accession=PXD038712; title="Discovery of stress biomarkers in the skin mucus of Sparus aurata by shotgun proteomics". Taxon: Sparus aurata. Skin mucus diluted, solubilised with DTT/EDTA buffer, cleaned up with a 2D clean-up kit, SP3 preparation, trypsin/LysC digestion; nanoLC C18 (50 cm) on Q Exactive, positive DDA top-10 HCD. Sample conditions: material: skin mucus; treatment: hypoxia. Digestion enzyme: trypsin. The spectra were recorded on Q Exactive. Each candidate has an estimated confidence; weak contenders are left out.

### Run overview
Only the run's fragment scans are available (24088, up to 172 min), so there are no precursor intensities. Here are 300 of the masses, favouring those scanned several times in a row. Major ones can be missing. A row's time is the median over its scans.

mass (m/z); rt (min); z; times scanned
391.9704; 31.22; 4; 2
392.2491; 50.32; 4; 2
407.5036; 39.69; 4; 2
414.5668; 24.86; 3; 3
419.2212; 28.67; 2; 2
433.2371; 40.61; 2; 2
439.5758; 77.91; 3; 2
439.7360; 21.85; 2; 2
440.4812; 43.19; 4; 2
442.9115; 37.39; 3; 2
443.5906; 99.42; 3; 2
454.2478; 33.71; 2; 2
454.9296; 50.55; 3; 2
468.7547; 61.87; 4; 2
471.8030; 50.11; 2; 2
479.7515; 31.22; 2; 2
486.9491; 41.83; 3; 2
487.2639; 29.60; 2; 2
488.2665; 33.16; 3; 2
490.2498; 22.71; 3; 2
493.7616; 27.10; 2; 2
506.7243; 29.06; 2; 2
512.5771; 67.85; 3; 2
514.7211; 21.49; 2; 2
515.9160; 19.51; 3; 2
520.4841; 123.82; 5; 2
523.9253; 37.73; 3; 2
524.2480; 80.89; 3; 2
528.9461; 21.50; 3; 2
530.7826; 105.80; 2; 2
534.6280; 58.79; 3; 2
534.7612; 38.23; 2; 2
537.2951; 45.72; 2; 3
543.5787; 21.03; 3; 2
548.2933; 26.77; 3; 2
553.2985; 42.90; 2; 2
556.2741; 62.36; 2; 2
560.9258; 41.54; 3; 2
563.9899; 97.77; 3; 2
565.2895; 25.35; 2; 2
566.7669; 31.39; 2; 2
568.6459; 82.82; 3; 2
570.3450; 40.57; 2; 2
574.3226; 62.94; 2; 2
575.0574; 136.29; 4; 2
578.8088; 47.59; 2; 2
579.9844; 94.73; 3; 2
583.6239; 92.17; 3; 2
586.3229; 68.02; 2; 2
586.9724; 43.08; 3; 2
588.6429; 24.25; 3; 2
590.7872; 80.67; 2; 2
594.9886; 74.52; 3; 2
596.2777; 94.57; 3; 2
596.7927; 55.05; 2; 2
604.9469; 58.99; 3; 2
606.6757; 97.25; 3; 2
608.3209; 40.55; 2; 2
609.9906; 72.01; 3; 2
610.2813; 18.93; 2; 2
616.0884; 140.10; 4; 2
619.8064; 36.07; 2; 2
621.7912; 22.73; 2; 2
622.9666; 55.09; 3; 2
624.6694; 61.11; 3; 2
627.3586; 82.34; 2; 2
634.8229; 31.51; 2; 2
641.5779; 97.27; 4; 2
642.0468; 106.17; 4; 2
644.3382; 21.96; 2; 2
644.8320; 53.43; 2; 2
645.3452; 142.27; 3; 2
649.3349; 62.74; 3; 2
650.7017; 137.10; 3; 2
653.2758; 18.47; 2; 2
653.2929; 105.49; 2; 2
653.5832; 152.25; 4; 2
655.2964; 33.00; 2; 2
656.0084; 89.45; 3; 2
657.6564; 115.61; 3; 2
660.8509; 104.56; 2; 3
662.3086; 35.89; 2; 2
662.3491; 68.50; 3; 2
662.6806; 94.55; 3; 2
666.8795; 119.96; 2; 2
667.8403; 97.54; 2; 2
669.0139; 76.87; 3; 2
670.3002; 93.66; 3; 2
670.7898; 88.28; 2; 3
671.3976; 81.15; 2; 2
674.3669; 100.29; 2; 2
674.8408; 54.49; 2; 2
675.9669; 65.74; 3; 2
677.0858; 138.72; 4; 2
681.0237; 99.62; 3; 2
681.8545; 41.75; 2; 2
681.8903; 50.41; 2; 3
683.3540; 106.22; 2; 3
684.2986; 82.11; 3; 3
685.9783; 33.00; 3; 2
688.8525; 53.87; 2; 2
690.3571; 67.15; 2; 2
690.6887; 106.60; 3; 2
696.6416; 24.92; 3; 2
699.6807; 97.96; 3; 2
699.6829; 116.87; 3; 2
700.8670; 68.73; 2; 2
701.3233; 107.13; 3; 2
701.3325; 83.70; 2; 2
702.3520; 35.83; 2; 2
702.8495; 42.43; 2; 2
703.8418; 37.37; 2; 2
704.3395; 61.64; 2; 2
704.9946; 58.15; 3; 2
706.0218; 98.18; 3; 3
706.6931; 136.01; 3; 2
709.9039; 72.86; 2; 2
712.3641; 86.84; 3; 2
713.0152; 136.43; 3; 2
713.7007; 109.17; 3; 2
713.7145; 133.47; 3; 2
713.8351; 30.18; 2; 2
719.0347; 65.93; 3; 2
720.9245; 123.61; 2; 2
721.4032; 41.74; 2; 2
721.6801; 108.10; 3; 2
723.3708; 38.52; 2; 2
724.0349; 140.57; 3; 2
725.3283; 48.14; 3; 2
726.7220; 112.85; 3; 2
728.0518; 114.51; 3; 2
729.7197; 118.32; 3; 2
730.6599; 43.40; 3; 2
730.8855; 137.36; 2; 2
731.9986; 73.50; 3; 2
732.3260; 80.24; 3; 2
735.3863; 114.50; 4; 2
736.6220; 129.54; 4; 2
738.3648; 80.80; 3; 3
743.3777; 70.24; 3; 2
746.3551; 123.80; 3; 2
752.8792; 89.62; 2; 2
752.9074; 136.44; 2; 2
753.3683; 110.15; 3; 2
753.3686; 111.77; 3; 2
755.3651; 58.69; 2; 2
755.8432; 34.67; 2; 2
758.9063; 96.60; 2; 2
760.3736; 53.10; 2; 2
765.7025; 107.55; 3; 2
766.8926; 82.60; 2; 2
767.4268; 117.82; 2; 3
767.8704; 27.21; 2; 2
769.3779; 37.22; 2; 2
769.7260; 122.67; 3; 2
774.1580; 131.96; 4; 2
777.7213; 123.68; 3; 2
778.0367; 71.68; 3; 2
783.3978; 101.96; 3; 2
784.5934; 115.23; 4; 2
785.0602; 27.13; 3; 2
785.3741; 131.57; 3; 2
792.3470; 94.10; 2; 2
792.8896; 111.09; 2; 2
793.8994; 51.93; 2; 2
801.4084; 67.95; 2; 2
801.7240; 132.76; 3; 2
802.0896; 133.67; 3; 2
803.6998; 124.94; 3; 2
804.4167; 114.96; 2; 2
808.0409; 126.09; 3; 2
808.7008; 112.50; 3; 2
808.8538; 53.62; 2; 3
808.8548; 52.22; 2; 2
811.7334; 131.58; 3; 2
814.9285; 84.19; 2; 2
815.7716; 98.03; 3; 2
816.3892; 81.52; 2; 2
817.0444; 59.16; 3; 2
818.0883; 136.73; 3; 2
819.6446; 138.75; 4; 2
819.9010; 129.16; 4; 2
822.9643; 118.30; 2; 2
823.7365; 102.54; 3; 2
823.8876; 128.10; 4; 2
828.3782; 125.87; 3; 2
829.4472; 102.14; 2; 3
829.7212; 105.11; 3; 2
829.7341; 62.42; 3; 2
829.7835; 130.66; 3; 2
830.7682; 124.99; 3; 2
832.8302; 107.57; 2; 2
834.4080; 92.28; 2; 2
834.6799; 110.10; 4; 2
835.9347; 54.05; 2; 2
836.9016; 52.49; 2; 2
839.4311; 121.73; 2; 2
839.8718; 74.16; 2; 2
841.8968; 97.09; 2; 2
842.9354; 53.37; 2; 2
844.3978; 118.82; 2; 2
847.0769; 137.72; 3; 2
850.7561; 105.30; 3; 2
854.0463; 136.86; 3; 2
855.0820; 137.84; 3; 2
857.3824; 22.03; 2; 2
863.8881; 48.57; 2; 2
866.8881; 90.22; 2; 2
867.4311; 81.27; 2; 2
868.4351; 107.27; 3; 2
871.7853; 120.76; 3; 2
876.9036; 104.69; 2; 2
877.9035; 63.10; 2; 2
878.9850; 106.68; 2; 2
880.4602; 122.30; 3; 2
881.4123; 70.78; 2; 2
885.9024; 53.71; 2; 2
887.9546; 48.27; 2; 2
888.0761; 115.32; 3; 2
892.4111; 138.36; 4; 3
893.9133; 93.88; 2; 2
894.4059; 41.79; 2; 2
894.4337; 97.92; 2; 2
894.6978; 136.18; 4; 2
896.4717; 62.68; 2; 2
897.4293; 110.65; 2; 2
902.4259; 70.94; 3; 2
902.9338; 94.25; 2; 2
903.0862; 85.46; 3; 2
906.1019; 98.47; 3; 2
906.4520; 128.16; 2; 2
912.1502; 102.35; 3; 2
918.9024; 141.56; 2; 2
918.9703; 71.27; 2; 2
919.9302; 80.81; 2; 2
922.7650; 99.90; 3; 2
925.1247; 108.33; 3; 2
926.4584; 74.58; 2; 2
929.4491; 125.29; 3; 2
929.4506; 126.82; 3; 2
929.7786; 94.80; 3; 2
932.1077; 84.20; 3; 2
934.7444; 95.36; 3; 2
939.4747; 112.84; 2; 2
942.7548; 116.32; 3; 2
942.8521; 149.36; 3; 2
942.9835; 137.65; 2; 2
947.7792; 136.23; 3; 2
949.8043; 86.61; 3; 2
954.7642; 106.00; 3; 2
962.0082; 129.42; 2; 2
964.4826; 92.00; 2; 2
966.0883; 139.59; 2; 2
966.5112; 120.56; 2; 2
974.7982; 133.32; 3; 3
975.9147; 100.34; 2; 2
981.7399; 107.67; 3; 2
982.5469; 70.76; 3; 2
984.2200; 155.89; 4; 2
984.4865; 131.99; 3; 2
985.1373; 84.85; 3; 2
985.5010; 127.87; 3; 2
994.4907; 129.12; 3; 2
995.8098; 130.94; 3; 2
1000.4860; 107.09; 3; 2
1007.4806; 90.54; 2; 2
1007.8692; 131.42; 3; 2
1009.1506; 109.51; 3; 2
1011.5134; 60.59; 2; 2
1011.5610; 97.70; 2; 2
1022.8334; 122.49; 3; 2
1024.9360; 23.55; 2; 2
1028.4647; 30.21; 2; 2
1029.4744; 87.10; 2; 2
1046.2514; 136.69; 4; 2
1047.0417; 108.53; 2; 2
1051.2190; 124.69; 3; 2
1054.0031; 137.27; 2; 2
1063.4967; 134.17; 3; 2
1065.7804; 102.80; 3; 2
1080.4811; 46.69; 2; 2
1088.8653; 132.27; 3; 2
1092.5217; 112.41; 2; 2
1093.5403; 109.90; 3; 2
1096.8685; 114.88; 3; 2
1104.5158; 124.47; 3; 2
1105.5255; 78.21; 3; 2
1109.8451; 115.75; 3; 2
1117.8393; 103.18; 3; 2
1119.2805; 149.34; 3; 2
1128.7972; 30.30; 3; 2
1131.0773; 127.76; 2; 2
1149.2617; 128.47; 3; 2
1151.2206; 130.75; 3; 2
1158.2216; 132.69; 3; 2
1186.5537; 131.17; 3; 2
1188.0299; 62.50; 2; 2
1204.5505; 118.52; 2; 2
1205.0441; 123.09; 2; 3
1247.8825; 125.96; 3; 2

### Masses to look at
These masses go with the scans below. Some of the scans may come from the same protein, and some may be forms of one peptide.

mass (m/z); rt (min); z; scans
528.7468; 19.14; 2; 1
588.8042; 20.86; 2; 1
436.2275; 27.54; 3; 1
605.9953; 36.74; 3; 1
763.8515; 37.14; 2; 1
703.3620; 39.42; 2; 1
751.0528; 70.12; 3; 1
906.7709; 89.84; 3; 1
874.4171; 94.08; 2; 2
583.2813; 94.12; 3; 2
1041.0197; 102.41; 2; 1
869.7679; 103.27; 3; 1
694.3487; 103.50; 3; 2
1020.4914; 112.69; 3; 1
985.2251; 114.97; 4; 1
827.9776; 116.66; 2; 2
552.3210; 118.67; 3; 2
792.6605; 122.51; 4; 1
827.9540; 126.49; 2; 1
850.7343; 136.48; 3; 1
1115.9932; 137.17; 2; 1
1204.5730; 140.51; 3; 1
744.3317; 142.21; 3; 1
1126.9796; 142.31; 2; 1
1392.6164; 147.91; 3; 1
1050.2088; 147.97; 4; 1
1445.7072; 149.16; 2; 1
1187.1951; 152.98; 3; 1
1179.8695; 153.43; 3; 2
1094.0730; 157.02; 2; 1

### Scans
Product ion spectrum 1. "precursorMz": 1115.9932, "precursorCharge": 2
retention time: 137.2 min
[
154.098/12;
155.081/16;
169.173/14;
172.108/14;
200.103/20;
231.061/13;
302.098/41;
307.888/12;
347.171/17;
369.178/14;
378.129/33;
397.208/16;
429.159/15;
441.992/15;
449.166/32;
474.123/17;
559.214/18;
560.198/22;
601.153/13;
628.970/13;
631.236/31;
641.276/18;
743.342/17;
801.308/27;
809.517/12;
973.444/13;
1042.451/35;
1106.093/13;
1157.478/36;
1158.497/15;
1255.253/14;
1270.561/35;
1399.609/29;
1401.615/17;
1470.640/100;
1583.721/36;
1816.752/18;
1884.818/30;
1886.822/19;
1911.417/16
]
Annotation:
172.108 → a2
200.103 → b2
231.061 → int(DD)
302.098 → int(DDA)
347.171 → b3
378.129 → int(FDD)
397.208 → y3
449.166 → int(AFDD)
559.214 → b5-H2O
560.198 → b5-NH3
631.236 → b6-NH3
641.276 → y5
743.342 → b7-H2O
801.308 → y6
1042.451 → y8
1157.478 → y9
1270.561 → y10
1399.609 → y11
1470.640 → y12
1583.721 → y13
1884.818 → y16
Best candidate: QAFDDAIAELDQLC(+57.02)EDSYK
Confidence: near certain
Runners-up: none
Source protein: 14-3-3 domain-containing protein (ywhaq, A0A671YNB7)

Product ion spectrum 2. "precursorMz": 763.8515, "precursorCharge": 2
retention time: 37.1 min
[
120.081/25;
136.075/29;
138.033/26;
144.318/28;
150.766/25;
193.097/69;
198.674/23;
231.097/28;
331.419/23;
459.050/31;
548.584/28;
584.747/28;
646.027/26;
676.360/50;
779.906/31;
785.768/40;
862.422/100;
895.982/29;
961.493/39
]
Annotation:
136.075 → Y immonium
193.097 → a2
231.097 → int(TE)
676.360 → y7
862.422 → y9
961.493 → y10
Best candidate: GYDTEVGEGGSQLSK
Confidence: toss-up
Runners-up: none
Source protein: Transporter associated with antigen processing, subunit type a (LOC115578997, A0A671XDY5), if the peptide is right

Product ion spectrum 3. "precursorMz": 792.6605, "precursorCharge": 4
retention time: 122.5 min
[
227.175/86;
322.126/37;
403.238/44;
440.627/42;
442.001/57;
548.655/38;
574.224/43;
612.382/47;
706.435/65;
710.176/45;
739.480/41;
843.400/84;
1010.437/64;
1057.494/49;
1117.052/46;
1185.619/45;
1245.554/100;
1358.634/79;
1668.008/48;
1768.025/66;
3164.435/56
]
Annotation: no assignments
Best candidate: none found

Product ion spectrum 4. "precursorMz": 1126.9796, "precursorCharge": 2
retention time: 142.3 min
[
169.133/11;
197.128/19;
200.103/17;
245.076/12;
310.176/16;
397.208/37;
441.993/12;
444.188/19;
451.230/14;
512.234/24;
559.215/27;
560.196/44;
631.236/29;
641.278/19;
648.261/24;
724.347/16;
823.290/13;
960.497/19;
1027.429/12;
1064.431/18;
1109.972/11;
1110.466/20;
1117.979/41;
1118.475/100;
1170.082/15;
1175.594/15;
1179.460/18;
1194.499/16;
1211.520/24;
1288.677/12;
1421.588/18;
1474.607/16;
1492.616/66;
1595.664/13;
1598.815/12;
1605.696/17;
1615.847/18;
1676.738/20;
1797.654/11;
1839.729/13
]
Against scan 1, this peptide measures about 21.97 Da heavier. The peaks in common include that scan's b2 and y3. Shifted by that mass: scan 1's y6 to 823.290, y8 to 1064.431, y9 to 1179.460, y11 to 1421.588, y12 to 1492.616.
Annotation:
200.103 → b2
310.176 → y2
397.208 → y3
444.188 → b4-H2O
512.234 → y4
559.215 → b5-H2O
560.196 → b5-NH3
631.236 → b6-NH3
648.261 → b6
823.290 → y6
1027.429 → y17²⁺
1064.431 → y8
1117.979 → p-H2O²⁺
1118.475 → p-NH3²⁺
1179.460 → y9
1421.588 → y11
1474.607 → y12-H2O
1492.616 → y12
1605.696 → y13
1676.738 → y14
1839.729 → b16-NH3
Best candidate: QAFDDAIAELDQLC(+57.02)EDSYK with a sodium ion in place of a proton (+21.982 Da); the site is not settled
Confidence: very likely
Runners-up: none
Source protein: 14-3-3 domain-containing protein (ywhaq, A0A671YNB7)

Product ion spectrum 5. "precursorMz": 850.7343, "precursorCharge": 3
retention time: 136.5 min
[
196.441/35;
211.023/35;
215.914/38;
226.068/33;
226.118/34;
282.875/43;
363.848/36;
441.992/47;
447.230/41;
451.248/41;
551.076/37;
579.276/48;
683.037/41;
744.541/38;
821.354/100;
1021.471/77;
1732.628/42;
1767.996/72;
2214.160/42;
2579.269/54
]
Annotation: no assignments
Best candidate: no confident match

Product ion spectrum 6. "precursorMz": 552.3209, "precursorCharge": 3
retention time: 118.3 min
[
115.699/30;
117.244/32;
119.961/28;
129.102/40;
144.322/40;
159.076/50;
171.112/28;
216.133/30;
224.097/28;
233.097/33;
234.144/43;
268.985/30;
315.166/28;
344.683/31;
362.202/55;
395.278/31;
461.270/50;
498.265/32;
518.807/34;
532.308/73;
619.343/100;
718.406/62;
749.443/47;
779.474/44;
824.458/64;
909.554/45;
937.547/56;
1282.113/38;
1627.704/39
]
Annotation:
129.102 → y1-H2O
159.076 → b2
171.112 → int(GL)
216.133 → y2-H2O
234.144 → y2
315.166 → int(SAVG)
362.202 → y4
461.270 → y5
518.807 → b10²⁺
532.308 → y6
619.343 → y7
718.406 → y8
824.458 → b8
909.554 → a9
937.547 → b9
Best candidate: TGPGLRELIVSAVGASK
Confidence: near certain
Runners-up: none
Source protein: H15 domain-containing protein (LOC115593594, A0A671TSE9)

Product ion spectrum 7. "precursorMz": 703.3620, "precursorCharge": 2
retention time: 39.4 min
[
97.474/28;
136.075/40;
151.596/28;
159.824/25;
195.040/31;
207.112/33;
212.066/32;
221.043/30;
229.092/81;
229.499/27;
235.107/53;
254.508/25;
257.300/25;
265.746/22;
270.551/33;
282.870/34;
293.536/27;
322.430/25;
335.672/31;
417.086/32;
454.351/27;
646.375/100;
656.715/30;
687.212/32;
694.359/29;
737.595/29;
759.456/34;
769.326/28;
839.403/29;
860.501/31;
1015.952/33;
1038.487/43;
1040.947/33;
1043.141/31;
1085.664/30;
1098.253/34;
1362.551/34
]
Annotation:
212.066 → b2-NH3
229.092 → b2
646.375 → y6
694.359 → p-H2O²⁺
759.456 → y7
839.403 → b8-H2O
860.501 → y8
Best candidate: NNTSETLPLSTTK
Confidence: very likely
Runners-up: none
Source protein: PWP2 small subunit processome component (PWP2, A0A671YP23)

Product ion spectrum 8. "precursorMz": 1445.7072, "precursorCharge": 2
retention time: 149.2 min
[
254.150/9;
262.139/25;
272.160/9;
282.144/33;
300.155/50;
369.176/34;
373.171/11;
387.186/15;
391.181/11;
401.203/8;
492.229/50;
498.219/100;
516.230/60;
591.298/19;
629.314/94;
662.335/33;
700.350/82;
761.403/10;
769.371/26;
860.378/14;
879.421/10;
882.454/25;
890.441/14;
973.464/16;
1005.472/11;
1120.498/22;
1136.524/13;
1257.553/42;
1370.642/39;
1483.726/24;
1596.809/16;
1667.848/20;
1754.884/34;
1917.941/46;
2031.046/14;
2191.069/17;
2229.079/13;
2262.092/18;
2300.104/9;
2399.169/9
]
Annotation:
262.139 → y2
272.160 → a3
282.144 → b3-H2O
300.155 → b3
369.176 → b4-H2O
373.171 → y3-H2O
387.186 → b4
391.181 → y3
401.203 → int(SELA)
492.229 → y4
498.219 → b5-H2O
516.230 → b5
591.298 → y5
629.314 → b6
662.335 → y6
700.350 → b7
761.403 → y7
860.378 → b8
890.441 → y8
973.464 → b9
1005.472 → y9
1120.498 → y10
1136.524 → b10
1257.553 → y11
1370.642 → y12
1483.726 → y13
1596.809 → y14
1667.848 → y15
1754.884 → y16
1917.941 → y17
2191.069 → y19
2229.079 → b20
2262.092 → y20
2300.104 → b21
2399.169 → b22
Best candidate: (+42.01)-ASVSELAC(+57.02)IYSALILHDDEVAVTEDK
Confidence: near certain
Runners-up: none
Source protein: Large ribosomal subunit protein P1 (RPLP1, A0A671WN82)

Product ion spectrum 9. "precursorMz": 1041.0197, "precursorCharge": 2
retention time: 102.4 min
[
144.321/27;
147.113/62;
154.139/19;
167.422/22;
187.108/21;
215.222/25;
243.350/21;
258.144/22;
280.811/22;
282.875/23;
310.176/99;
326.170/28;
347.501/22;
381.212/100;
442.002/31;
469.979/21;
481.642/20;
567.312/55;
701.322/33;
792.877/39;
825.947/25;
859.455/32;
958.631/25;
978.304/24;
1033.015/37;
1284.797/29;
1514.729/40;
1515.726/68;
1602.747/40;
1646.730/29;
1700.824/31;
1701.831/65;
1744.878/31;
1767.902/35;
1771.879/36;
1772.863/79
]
Annotation:
147.113 → y1
258.144 → int(SVA)
310.176 → y2
381.212 → y3
567.312 → y5
701.322 → b12²⁺
792.877 → b14-NH3²⁺
1514.729 → b13
1515.726 → b13+i
1700.824 → b15
1771.879 → b16
Best candidate: MGQDLTNEERNLLSVAYK
Confidence: very likely
Runners-up: none
Source protein: 14-3-3 domain-containing protein (ywhaq, A0A671YNB7)

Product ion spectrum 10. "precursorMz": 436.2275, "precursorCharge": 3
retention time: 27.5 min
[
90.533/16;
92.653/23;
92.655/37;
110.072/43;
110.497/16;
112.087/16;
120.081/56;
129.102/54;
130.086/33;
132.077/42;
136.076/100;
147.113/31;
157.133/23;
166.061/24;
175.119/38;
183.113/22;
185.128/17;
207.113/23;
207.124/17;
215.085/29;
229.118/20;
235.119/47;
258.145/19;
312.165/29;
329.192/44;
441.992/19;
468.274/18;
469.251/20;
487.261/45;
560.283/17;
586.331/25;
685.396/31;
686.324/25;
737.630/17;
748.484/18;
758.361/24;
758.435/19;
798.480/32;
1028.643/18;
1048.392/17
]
Annotation:
110.072 → H immonium
112.087 → R-NH3 immonium
175.119 → y1
207.113 → y4-NH3²⁺
258.145 → int(VGT)
312.165 → y3-NH3
329.192 → y3
468.274 → y9²⁺
469.251 → y5-H2O
487.261 → y5
586.331 → y6
685.396 → y7
798.480 → y8
Best candidate: NC(+57.02)PHIVVGTPGR
Confidence: near certain
Runners-up: none
Source protein: RNA helicase (DDX39A, A0A671YEA2)

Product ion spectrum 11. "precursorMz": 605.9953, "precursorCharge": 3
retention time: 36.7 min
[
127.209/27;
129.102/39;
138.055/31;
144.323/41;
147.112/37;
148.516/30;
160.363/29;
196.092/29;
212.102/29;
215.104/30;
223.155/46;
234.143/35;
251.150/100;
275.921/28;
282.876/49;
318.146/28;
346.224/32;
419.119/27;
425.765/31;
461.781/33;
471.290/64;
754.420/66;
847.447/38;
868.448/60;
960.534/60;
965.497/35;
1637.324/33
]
Annotation:
129.102 → y1-H2O
147.112 → y1
471.290 → y4
754.420 → b6
868.448 → y8
965.497 → y9
Best candidate: IELQRNPPPNADPNIK
Confidence: very likely
Runners-up: none
Source protein: Far upstream element (FUSE) binding protein 1 (FUBP1, A0A671VBD4)

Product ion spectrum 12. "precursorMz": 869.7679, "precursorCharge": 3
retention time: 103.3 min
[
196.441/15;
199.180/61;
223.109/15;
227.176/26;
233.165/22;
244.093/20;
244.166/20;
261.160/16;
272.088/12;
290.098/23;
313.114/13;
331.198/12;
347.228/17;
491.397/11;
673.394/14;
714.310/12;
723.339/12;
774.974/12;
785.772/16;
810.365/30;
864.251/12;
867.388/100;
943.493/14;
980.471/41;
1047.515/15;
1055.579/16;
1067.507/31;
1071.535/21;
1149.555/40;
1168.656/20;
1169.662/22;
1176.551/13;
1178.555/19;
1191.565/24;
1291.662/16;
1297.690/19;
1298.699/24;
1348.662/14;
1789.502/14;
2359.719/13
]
Annotation:
199.180 → a2
227.176 → b2
244.093 → int(EN)
347.228 → y3
723.339 → y6
810.365 → y7
867.388 → y8
980.471 → y9
1055.579 → b9
1067.507 → y10
1168.656 → b10
1169.662 → b10+i
1297.690 → b11
1298.699 → b11+i
Best candidate: LIDEVDRTLLENESLGSSC(+57.02)ESLK
Confidence: very likely
Runners-up: none
Source protein: Golgin B1 (golgb1, A0A671VXN4)

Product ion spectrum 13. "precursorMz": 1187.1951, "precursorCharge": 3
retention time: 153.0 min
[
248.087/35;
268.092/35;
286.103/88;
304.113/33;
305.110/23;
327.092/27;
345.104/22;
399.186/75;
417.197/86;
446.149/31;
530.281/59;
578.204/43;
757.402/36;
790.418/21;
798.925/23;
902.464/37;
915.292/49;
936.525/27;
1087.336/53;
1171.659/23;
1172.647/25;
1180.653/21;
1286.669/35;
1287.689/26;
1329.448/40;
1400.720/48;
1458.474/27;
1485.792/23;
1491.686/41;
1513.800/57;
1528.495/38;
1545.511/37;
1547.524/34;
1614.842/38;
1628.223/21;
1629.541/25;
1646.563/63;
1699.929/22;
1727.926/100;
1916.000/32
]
Annotation:
248.087 → y2
286.103 → b3-H2O
304.113 → b3
305.110 → y3
345.104 → int(GDGD)
399.186 → b4-H2O
417.197 → b4
530.281 → b5
578.204 → y6
757.402 → b13²⁺
798.925 → b14-H2O²⁺
902.464 → b8
915.292 → y9
1087.336 → y11
1171.659 → b10
1286.669 → b11
1329.448 → y13
1400.720 → b12
1458.474 → y14
1491.686 → b26²⁺
1513.800 → b13
1528.495 → y15-NH3
1545.511 → y15
1614.842 → b14
1628.223 → b29²⁺
1629.541 → y16-NH3
1646.563 → y16
1699.929 → a15
1727.926 → b15
Best candidate: DSTLIMQLLRDNLTLWTSENQGDEGETGDGDN with a sodium ion in place of a proton (+21.982 Da) (unlocalised)
Confidence: very likely
Runners-up: none
Source protein: Tyrosine 3-monooxygenase/tryptophan 5-monooxygenase activation protein beta (YWHAB, A0A671UQC4)

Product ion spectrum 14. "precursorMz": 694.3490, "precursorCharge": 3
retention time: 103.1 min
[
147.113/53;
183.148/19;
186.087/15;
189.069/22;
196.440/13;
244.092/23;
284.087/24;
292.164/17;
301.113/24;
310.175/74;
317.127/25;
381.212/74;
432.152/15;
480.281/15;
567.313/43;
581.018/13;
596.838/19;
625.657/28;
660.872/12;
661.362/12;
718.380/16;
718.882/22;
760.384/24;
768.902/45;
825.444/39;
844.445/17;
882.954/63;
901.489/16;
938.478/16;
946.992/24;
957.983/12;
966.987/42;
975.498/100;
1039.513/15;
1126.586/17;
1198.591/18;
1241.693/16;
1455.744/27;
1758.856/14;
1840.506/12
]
Same neutral mass as scan 9, in a different charge state. Recurring here: scan 9's y1, y2, y3 and y5.
Annotation:
147.113 → y1
186.087 → int(GQ)
189.069 → b2
244.092 → int(QD)
292.164 → y2-H2O
301.113 → int(GQD)
310.175 → y2
317.127 → b3
381.212 → y3
432.152 → b4
480.281 → y4
567.313 → y5
596.838 → y10²⁺
661.362 → y11²⁺
718.380 → y12²⁺
718.882 → y12²⁺+i
760.384 → y13-NH3²⁺
768.902 → y13²⁺
825.444 → y14²⁺
882.954 → y15²⁺
938.478 → y16-NH3²⁺
946.992 → y16²⁺
966.987 → y17-NH3²⁺
975.498 → y17²⁺
Best candidate: MGQDLTNEERNLLSVAYK
Confidence: near certain
Runners-up: none
Source protein: 14-3-3 domain-containing protein (ywhaq, A0A671YNB7)

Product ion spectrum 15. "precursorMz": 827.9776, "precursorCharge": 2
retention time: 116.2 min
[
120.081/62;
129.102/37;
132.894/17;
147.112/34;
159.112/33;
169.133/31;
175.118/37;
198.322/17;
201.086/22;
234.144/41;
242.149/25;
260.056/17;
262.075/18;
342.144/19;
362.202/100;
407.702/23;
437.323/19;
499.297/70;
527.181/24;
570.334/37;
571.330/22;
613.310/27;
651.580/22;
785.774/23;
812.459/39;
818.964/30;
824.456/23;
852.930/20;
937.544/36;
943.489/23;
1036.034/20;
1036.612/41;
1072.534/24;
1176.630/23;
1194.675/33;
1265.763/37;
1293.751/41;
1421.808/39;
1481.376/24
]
Same neutral mass as scan 6, at another charge, but 2 min earlier. The peaks in common include scan 6's b8, b9, y2 and y4.
Annotation:
129.102 → y1-H2O
147.112 → y1
234.144 → y2
362.202 → y4
818.964 → p-H2O²⁺
824.456 → b8
937.544 → b9
1036.612 → b10
1194.675 → b12
1293.751 → b13
1421.808 → b15
Best candidate: TGPGLRELIVSAVGASK
Confidence: very likely
Runners-up: none
Source protein: H15 domain-containing protein (LOC115593594, A0A671TSE9)

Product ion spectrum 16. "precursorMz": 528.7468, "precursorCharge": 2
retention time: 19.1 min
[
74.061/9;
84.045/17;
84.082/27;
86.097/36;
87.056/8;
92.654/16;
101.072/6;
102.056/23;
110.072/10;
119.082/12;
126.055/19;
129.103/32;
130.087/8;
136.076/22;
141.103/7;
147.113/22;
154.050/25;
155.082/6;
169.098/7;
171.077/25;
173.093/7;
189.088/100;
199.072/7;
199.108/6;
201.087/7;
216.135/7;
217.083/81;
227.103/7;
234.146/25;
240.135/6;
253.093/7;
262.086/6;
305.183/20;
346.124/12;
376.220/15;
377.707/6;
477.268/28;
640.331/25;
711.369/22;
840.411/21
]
Annotation:
74.061 → T immonium
84.045 → E-H2O immonium
84.082 → K-NH3 immonium
102.056 → E immonium
129.103 → y1-H2O
130.087 → y1-NH3
136.076 → Y immonium
147.113 → y1
155.082 → int(TA-H2O)
173.093 → int(TA)
189.088 → a2
199.072 → b2-H2O
201.087 → int(EA)
216.135 → y2-H2O
217.083 → b2
234.146 → y2
305.183 → y3
346.124 → b3
376.220 → y4
477.268 → y5
640.331 → y6
711.369 → y7
840.411 → y8
Best candidate: SEEAYTAASK
Confidence: near certain
Runners-up: none
Source protein: 14-3-3 domain-containing protein (ywhaq, A0A671YNB7)

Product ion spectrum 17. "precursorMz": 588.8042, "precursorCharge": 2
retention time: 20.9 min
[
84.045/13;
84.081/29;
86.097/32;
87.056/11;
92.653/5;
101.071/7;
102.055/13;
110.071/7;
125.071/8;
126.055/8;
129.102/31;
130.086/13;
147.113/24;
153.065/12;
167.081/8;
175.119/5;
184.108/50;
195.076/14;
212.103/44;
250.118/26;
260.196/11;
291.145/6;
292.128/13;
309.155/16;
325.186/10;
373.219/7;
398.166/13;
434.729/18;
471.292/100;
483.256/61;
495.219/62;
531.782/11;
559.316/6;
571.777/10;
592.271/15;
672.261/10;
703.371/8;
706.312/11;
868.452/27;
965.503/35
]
Relative to scan 11, the neutral mass is about 639.37 Da lighter. Shared peaks include that scan's y1, y4, y8 and y9.
Annotation:
84.081 → K-NH3 immonium
86.097 → L/I immonium
87.056 → a1
129.102 → y1-H2O
130.086 → y1-NH3
147.113 → y1
184.108 → a2
195.076 → b2-NH3
212.103 → b2
260.196 → y2
291.145 → b3-H2O
292.128 → b3-NH3
309.155 → b3
325.186 → int(PNI)
398.166 → int(PNAD)
434.729 → y8²⁺
471.292 → y4
483.256 → y9²⁺
495.219 → int(PPNAD)
531.782 → y10²⁺
592.271 → int(PPPNAD)
706.312 → b7
868.452 → y8
965.503 → y9
Best candidate: NPPPNADPNIK
Confidence: near certain
Runners-up: none
Source protein: Far upstream element (FUSE) binding protein 1 (FUBP1, A0A671VBD4)

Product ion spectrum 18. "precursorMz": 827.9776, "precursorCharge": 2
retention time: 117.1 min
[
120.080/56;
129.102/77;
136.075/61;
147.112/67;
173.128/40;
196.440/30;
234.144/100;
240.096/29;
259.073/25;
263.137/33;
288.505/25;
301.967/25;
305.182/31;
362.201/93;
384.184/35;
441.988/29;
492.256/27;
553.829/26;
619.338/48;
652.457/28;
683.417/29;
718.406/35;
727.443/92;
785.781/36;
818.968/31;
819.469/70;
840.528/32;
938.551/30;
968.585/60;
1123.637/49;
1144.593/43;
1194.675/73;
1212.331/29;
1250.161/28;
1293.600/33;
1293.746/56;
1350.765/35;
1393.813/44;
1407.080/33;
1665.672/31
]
The same precursor as scan 15. Shared peaks include that scan's b12, b13, y1, y2 and y4.
Annotation:
129.102 → y1-H2O
147.112 → y1
234.144 → y2
305.182 → y3
362.201 → y4
619.338 → y7
718.406 → y8
818.968 → p-H2O²⁺
1123.637 → b11
1194.675 → b12
1293.746 → b13
1350.765 → b14
Best candidate: TGPGLRELIVSAVGASK
Confidence: near certain
Runners-up: none
Source protein: H15 domain-containing protein (LOC115593594, A0A671TSE9)

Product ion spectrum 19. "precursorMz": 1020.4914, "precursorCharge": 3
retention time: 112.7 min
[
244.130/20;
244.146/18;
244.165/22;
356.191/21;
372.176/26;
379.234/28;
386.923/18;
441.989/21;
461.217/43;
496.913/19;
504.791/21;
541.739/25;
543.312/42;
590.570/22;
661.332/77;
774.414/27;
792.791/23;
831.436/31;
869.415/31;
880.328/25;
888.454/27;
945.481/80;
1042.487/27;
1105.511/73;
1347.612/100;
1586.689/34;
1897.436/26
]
Annotation:
244.165 → y2
356.191 → int(VQQ)
372.176 → int(IEE)
461.217 → y4
543.312 → b5
661.332 → y6
774.414 → y7
831.436 → y8
869.415 → b8-H2O
888.454 → y9
945.481 → y10
1105.511 → y11
1347.612 → y14
1586.689 → y16-NH3
Best candidate: IVTTQPC(+57.02)SVIEEVQQGGQC(+57.02)GGGLSLC(+57.02)GPK
Confidence: very likely
Runners-up: none
Source protein: Gasdermin Eb (GSDME, A0A671UVK0)

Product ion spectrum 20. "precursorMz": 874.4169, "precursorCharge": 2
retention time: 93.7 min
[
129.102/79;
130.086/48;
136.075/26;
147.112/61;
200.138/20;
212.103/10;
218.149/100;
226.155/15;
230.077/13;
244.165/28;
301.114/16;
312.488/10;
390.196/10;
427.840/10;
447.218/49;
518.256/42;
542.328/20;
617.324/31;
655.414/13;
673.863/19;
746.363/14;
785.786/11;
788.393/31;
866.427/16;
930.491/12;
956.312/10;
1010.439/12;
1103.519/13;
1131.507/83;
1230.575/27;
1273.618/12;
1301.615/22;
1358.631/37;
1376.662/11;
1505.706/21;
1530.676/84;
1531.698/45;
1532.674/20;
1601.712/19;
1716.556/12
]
Annotation:
129.102 → y1-H2O
130.086 → y1-NH3
136.075 → Y immonium
147.112 → y1
200.138 → y2-H2O
218.149 → y2
230.077 → int(GGD)
301.114 → int(AGGD)
390.196 → y4
447.218 → y5
518.256 → y6
617.324 → y7
746.363 → y8
788.393 → y14²⁺
930.491 → y10
1103.519 → a9
1131.507 → b9
1230.575 → b10
1273.618 → a11
1301.615 → b11
1358.631 → b12
1530.676 → b14
1601.712 → b15
Best candidate: GDYYRYLAEVAGGDAK
Confidence: near certain
Runners-up: none
Source protein: 14-3-3 domain-containing protein (ywhaq, A0A671YNB7)

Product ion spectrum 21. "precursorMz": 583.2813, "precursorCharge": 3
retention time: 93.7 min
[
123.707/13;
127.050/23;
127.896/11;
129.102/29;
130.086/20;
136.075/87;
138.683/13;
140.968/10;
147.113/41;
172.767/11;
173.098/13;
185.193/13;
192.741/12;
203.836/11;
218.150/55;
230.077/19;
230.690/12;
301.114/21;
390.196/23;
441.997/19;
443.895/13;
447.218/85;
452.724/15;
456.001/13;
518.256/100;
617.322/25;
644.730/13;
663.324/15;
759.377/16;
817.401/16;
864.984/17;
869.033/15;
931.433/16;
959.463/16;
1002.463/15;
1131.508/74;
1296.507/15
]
Same neutral mass as scan 20, in a different charge state and at about the same time. Recurring here: that scan's b9, y1, y2, y4, y5, y6 and y7.
Annotation:
129.102 → y1-H2O
130.086 → y1-NH3
136.075 → Y immonium
147.113 → y1
218.150 → y2
230.077 → int(GGD)
301.114 → int(AGGD)
390.196 → y4
447.218 → y5
518.256 → y6
617.322 → y7
817.401 → y9
931.433 → b7
1002.463 → b8
1131.508 → b9
Best candidate: GDYYRYLAEVAGGDAK
Confidence: near certain
Runners-up: none
Source protein: 14-3-3 domain-containing protein (ywhaq, A0A671YNB7)

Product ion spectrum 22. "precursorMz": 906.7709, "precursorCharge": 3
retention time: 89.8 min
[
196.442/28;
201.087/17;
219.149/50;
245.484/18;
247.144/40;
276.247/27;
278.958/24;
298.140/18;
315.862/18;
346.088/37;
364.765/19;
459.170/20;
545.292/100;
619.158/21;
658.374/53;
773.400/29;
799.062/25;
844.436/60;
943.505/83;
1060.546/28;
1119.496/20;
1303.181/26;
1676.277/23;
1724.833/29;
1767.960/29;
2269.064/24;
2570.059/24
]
Annotation:
201.087 → int(AE)
219.149 → a2
247.144 → b2
298.140 → int(PAE)
346.088 → int(DDD)
459.170 → int(LDDD)
545.292 → y5
658.374 → y6
773.400 → y7
844.436 → y8
943.505 → y9
Best candidate: VFSEKPANSEELDDDVVADLPAETK
Confidence: very likely
Runners-up: none
Source protein: Calpain-1 catalytic subunit (CAPN1, A0A671V5F1)

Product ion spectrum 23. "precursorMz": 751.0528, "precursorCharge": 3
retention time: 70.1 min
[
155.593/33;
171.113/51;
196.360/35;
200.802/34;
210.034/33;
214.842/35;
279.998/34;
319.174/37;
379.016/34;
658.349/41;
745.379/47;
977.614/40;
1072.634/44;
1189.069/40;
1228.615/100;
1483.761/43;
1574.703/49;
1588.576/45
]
Annotation:
171.113 → b2
658.349 → y7
745.379 → y8
1228.615 → y13
Best candidate: LGELTMQLHPVAESSPAGGQTK
Confidence: toss-up
Runners-up: none
Source protein: Chromosome 17 open reading frame 49 (C17orf49, A0A671XHL4), if the peptide is right

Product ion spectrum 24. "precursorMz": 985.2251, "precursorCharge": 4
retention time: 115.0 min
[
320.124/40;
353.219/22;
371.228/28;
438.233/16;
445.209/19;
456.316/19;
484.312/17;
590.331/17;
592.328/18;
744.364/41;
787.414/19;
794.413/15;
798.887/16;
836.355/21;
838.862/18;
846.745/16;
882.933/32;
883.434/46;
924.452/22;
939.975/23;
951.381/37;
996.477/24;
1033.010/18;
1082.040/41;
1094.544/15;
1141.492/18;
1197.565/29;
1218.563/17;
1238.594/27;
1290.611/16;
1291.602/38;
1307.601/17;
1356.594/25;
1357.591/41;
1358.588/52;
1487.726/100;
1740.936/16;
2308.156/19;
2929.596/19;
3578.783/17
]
Annotation:
438.233 → y4
445.209 → b4-H2O
798.887 → y14²⁺
838.862 → b15²⁺
882.933 → y16²⁺
883.434 → y16²⁺+i
1082.040 → y20²⁺
1218.563 → b11
1238.594 → y11
Best candidate: VFSEKPANSEELDDDVVADLPAETKLDESQIDSGFK
Confidence: toss-up
Runners-up: none
Source protein: Calpain-1 catalytic subunit (CAPN1, A0A671V5F1), if the peptide is right
Likely interfering peptide: ISLGLPVGAVINC(+57.02)ADNTGAK (2+), giving b4 371.228, b5 484.312, y8 836.355, y13 1290.611

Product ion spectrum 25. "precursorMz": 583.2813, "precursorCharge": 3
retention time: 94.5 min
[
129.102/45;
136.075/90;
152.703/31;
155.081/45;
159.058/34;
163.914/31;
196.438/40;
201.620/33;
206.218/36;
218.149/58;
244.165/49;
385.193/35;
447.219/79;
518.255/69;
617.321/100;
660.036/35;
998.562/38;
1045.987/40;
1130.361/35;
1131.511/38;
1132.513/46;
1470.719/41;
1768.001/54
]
Same precursor as scan 21. Shared peaks include scan 21's b9, y2, y5, y6 and y7.
Annotation:
129.102 → y1-H2O
136.075 → Y immonium
218.149 → y2
447.219 → y5
518.255 → y6
617.321 → y7
1131.511 → b9
1132.513 → b9+i
Best candidate: GDYYRYLAEVAGGDAK
Confidence: very likely
Runners-up: none
Source protein: 14-3-3 domain-containing protein (ywhaq, A0A671YNB7)

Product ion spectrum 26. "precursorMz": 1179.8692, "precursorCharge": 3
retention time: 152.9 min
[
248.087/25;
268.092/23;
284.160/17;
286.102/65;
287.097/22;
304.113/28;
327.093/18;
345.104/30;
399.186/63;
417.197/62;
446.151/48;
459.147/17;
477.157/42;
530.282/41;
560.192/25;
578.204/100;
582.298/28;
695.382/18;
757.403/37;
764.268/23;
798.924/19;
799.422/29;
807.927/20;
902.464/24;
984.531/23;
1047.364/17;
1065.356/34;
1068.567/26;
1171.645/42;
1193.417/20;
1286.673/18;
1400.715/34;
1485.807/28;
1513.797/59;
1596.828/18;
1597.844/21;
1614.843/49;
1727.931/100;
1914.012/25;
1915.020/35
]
Relative to scan 13, this peptide measures about 21.98 Da lighter. Recurring here: that scan's b11, b12, b13, b13²⁺, b14, b15, y2 and y6. Shifted by that mass: scan 13's y11 to 1065.356.
Annotation:
248.087 → y2
286.102 → b3-H2O
287.097 → y3-H2O
304.113 → b3
345.104 → int(GDGD)
399.186 → b4-H2O
417.197 → b4
459.147 → y5-H2O
477.157 → y5
530.282 → b5
560.192 → y6-H2O
578.204 → y6
757.403 → b13²⁺
764.268 → y8
798.924 → b14-H2O²⁺
799.422 → b14-H2O²⁺+i
807.927 → b14²⁺
902.464 → b8
1065.356 → y11
1171.645 → b10
1193.417 → y12
1286.673 → b11
1400.715 → b12
1485.807 → a13
1513.797 → b13
1596.828 → b14-H2O
1597.844 → b14-H2O+i
1614.843 → b14
1727.931 → b15
1914.012 → b16
1915.020 → b16+i
Best candidate: DSTLIMQLLRDNLTLWTSENQGDEGETGDGDN
Confidence: near certain
Runners-up: none
Source protein: Tyrosine 3-monooxygenase/tryptophan 5-monooxygenase activation protein beta (YWHAB, A0A671UQC4)

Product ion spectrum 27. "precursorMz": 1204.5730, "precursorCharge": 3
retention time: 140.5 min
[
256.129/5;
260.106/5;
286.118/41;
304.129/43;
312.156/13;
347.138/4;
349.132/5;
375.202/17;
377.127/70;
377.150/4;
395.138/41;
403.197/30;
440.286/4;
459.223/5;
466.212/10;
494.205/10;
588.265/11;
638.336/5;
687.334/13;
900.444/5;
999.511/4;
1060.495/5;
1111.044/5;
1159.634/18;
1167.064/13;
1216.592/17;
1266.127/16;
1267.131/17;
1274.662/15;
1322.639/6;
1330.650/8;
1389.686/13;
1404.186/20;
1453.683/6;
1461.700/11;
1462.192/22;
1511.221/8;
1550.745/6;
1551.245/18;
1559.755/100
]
Annotation:
260.106 → int(C(+57.02)V)
312.156 → int(PVD)
347.138 → int(SC(+57.02)V)
377.127 → b3-H2O
395.138 → b3
459.223 → int(PVDF)
466.212 → a4
494.205 → b4
588.265 → int(PVDFE)
687.334 → int(PVDFEV)
1060.495 → y19²⁺
1159.634 → y10
1167.064 → y21²⁺
1216.592 → y22²⁺
1266.127 → y23²⁺
1274.662 → y11
1330.650 → y24²⁺
1389.686 → y12
1404.186 → y25²⁺
1461.700 → y26²⁺
1462.192 → y26²⁺+i
1511.221 → y27²⁺
1550.745 → y28-H2O²⁺
1551.245 → y28-NH3²⁺
1559.755 → y28²⁺
Best candidate: FSC(+57.02)VPVDFEVVNVNSALETDDDMNNAITAIRR
Confidence: very likely
Runners-up: none
Source protein: Isocitrate dehydrogenase [NAD] subunit, mitochondrial (IDH3G, A0A671XPW1)

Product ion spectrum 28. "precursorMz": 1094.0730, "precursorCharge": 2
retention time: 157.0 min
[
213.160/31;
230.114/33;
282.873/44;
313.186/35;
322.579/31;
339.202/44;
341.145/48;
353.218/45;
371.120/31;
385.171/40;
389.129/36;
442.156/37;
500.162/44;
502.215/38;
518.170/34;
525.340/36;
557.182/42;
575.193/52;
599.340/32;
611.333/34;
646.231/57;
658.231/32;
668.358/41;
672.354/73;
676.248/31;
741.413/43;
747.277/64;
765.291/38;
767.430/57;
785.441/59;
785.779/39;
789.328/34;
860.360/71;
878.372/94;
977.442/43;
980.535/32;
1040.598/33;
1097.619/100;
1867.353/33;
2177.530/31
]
Annotation:
213.160 → int(IV)
230.114 → y3-H2O
313.186 → int(LQA)
339.202 → b4-H2O
389.129 → int(TDGD)
646.231 → y7-H2O
672.354 → b7
747.277 → y8-H2O
765.291 → y8
767.430 → b8-H2O
785.441 → b8
860.360 → y9-H2O
878.372 → y9
977.442 → y10
1097.619 → b11
Best candidate: GIVSLSDILQALVLTDGDEGTA
Confidence: very likely
Runners-up: none
Source protein: 5'-AMP-activated protein kinase subunit gamma-1 (PRKAG1, A0A671TH56)

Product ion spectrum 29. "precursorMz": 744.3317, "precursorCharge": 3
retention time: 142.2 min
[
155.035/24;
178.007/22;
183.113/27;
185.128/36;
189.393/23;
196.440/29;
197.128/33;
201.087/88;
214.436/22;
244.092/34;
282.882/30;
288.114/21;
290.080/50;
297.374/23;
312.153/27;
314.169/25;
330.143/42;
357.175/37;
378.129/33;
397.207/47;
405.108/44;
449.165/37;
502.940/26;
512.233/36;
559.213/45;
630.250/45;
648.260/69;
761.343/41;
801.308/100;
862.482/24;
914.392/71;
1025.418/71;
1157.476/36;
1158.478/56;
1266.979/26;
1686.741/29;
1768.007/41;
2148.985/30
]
Same neutral mass as scan 1, at another charge, but 5 min later. Recurring here: that scan's y3, y6 and y9.
Annotation:
185.128 → int(AI)
201.087 → int(AE)
244.092 → int(DQ)
290.080 → int(C(+57.02)E)
314.169 → int(IAE)
330.143 → b3-NH3
357.175 → int(LDQ)
378.129 → int(FDD)
397.207 → y3
405.108 → int(C(+57.02)ED)
449.165 → int(AFDD)
512.233 → y4
559.213 → b5-H2O
630.250 → b6-H2O
648.260 → b6
761.343 → b7
801.308 → y6
914.392 → y7
1025.418 → y8-NH3
1157.476 → y9
Best candidate: QAFDDAIAELDQLC(+57.02)EDSYK
Confidence: very likely
Runners-up: none
Source protein: 14-3-3 domain-containing protein (ywhaq, A0A671YNB7)

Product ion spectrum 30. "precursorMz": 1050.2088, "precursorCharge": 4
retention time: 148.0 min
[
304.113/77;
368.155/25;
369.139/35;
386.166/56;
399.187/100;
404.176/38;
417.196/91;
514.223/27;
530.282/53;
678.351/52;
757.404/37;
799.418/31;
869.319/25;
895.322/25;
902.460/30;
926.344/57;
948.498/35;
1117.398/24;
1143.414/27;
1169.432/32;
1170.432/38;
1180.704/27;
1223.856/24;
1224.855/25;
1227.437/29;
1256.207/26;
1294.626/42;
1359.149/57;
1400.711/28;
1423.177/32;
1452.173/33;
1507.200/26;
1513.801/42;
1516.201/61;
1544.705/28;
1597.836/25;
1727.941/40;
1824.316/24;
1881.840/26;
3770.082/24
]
Annotation:
304.113 → b3
386.166 → y3-H2O
399.187 → b4-H2O
404.176 → y3
417.196 → b4
514.223 → y4-H2O
530.282 → b5
757.404 → b13²⁺
799.418 → b14-NH3²⁺
869.319 → y7
902.460 → b8
926.344 → y8
948.498 → b16-H2O²⁺
1169.432 → y11
1170.432 → y11+i
1227.437 → y22-NH3²⁺
1400.711 → b12
1513.801 → b13
1597.836 → b14-NH3
1727.941 → b15
Best candidate: DSTLIMQLLRDNLTLWTSDHAC(+57.02)EEGEGGEGGEEQQEQ plus a sodium ion in place of a proton (+21.982 Da), site not determined
Confidence: toss-up
Runners-up: none
Source protein: 14-3-3 domain-containing protein (ywhaq, A0A671YNB7), if the peptide is right

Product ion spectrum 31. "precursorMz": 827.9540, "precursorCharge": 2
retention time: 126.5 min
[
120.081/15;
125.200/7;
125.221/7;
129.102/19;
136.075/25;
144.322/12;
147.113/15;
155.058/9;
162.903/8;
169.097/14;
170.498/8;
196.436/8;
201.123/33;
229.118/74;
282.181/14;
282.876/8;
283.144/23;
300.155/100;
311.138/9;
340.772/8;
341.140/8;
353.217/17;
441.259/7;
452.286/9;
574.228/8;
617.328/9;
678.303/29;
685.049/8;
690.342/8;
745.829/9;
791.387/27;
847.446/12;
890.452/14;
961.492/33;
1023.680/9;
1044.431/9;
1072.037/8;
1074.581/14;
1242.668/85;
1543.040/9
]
Annotation:
129.102 → y1-H2O
147.113 → y1
169.097 → int(PA)
201.123 → a2
229.118 → b2
282.181 → int(ALP)
300.155 → b3
353.217 → int(ALPA)
452.286 → int(PAIAV)
678.303 → y7
791.387 → y8
890.452 → y9
961.492 → y10
1074.581 → y11
1242.668 → y13
Best candidate: DLALPAIAVIGDQSSGK
Confidence: near certain
Runners-up: none
Source protein: a variant or close relative of Interferon-induced GTP-binding protein Mx (MX1, A0A671ULV6)

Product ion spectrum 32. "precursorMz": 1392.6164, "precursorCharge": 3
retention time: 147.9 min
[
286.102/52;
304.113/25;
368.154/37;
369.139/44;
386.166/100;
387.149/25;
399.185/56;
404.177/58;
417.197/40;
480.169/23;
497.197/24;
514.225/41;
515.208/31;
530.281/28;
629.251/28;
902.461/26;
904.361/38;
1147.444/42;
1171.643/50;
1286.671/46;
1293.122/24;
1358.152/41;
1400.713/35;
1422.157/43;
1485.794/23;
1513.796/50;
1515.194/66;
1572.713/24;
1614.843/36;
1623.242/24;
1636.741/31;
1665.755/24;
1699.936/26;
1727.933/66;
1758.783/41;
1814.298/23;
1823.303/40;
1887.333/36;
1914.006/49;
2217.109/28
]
Annotation:
286.102 → b3-H2O
304.113 → b3
386.166 → y3-H2O
387.149 → y3-NH3
399.185 → b4-H2O
404.177 → y3
417.197 → b4
514.225 → y4-H2O
515.208 → y4-NH3
530.281 → b5
902.461 → b8
904.361 → y8
1147.444 → y11
1171.643 → b10
1286.671 → b11
1293.122 → b22²⁺
1400.713 → b12
1422.157 → b24²⁺
1485.794 → a13
1513.796 → b13
1515.194 → b26²⁺
1614.843 → b14
1636.741 → b29²⁺
1699.936 → a15
1727.933 → b15
1814.298 → b33-NH3²⁺
1914.006 → b16
2217.109 → b19
Best candidate: DSTLIMQLLRDNLTLWTSDHAC(+57.02)EEGEGGEGGEEQQEQ
Confidence: very likely
Runners-up: none
Source protein: 14-3-3 domain-containing protein (ywhaq, A0A671YNB7)

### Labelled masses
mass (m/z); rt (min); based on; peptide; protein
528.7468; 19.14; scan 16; SEEAYTAASK; ywhaq
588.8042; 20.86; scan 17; NPPPNADPNIK; FUBP1
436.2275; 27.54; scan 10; NC(+57.02)PHIVVGTPGR; DDX39A
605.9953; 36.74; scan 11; IELQRNPPPNADPNIK; FUBP1
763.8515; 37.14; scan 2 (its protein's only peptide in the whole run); GYDTEVGEGGSQLSK (uncertain); Transporter associated with antigen processing, subunit type a (A0A671XDY5), if the peptide is right (rests on one peptide)
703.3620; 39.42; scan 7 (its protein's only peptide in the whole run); NNTSETLPLSTTK; PWP2 (rests on one peptide)
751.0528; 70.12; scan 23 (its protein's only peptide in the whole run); LGELTMQLHPVAESSPAGGQTK (uncertain); C17orf49, if the peptide is right (rests on one peptide)
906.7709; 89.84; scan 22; VFSEKPANSEELDDDVVADLPAETK; CAPN1
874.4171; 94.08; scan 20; GDYYRYLAEVAGGDAK; ywhaq
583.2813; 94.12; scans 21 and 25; GDYYRYLAEVAGGDAK; ywhaq
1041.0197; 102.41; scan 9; MGQDLTNEERNLLSVAYK; ywhaq
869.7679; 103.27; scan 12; LIDEVDRTLLENESLGSSC(+57.02)ESLK; golgb1
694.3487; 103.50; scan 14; MGQDLTNEERNLLSVAYK; ywhaq
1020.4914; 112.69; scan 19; IVTTQPC(+57.02)SVIEEVQQGGQC(+57.02)GGGLSLC(+57.02)GPK; GSDME
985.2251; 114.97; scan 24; VFSEKPANSEELDDDVVADLPAETKLDESQIDSGFK (uncertain); CAPN1, if the peptide is right
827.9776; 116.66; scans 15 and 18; TGPGLRELIVSAVGASK; H15 domain-containing protein (A0A671TSE9)
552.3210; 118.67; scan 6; TGPGLRELIVSAVGASK; H15 domain-containing protein (A0A671TSE9)
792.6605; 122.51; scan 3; unlabelled; -
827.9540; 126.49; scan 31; DLALPAIAVIGDQSSGK; a variant or close relative of MX1
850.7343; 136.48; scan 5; unlabelled; -
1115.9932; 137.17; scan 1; QAFDDAIAELDQLC(+57.02)EDSYK; ywhaq
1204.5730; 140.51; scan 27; FSC(+57.02)VPVDFEVVNVNSALETDDDMNNAITAIRR; IDH3G
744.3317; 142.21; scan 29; QAFDDAIAELDQLC(+57.02)EDSYK; ywhaq
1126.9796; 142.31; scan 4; QAFDDAIAELDQLC(+57.02)EDSYK, carrying a sodium ion in place of a proton (+21.982 Da) at an undetermined site; ywhaq
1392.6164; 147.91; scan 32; DSTLIMQLLRDNLTLWTSDHAC(+57.02)EEGEGGEGGEEQQEQ; ywhaq
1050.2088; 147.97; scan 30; DSTLIMQLLRDNLTLWTSDHAC(+57.02)EEGEGGEGGEEQQEQ + a sodium ion in place of a proton (+21.982 Da) (site open) (only a guess); ywhaq, if the peptide is right
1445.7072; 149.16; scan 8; (+42.01)-ASVSELAC(+57.02)IYSALILHDDEVAVTEDK; RPLP1
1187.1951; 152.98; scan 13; DSTLIMQLLRDNLTLWTSENQGDEGETGDGDN + a sodium ion in place of a proton (+21.982 Da) (site open); YWHAB
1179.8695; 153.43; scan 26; DSTLIMQLLRDNLTLWTSENQGDEGETGDGDN; YWHAB
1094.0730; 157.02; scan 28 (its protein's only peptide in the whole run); GIVSLSDILQALVLTDGDEGTA; PRKAG1 (rests on one peptide)

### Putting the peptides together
- Scans 1, 4, 9, 14, 16, 20, 21, 25, 29 and 32: 5 peptides of 14-3-3 domain-containing protein (ywhaq, A0A671YNB7). These scans cover residues 33-50, 141-156, 163-172 and 212-267 of its 267 residues. Scan 30 may belong here too.
- Scans 11 and 17: 2 peptides of Far upstream element (FUSE) binding protein 1 (FUBP1, A0A671VBD4). These scans cover residues 411-426 of its 679 residues.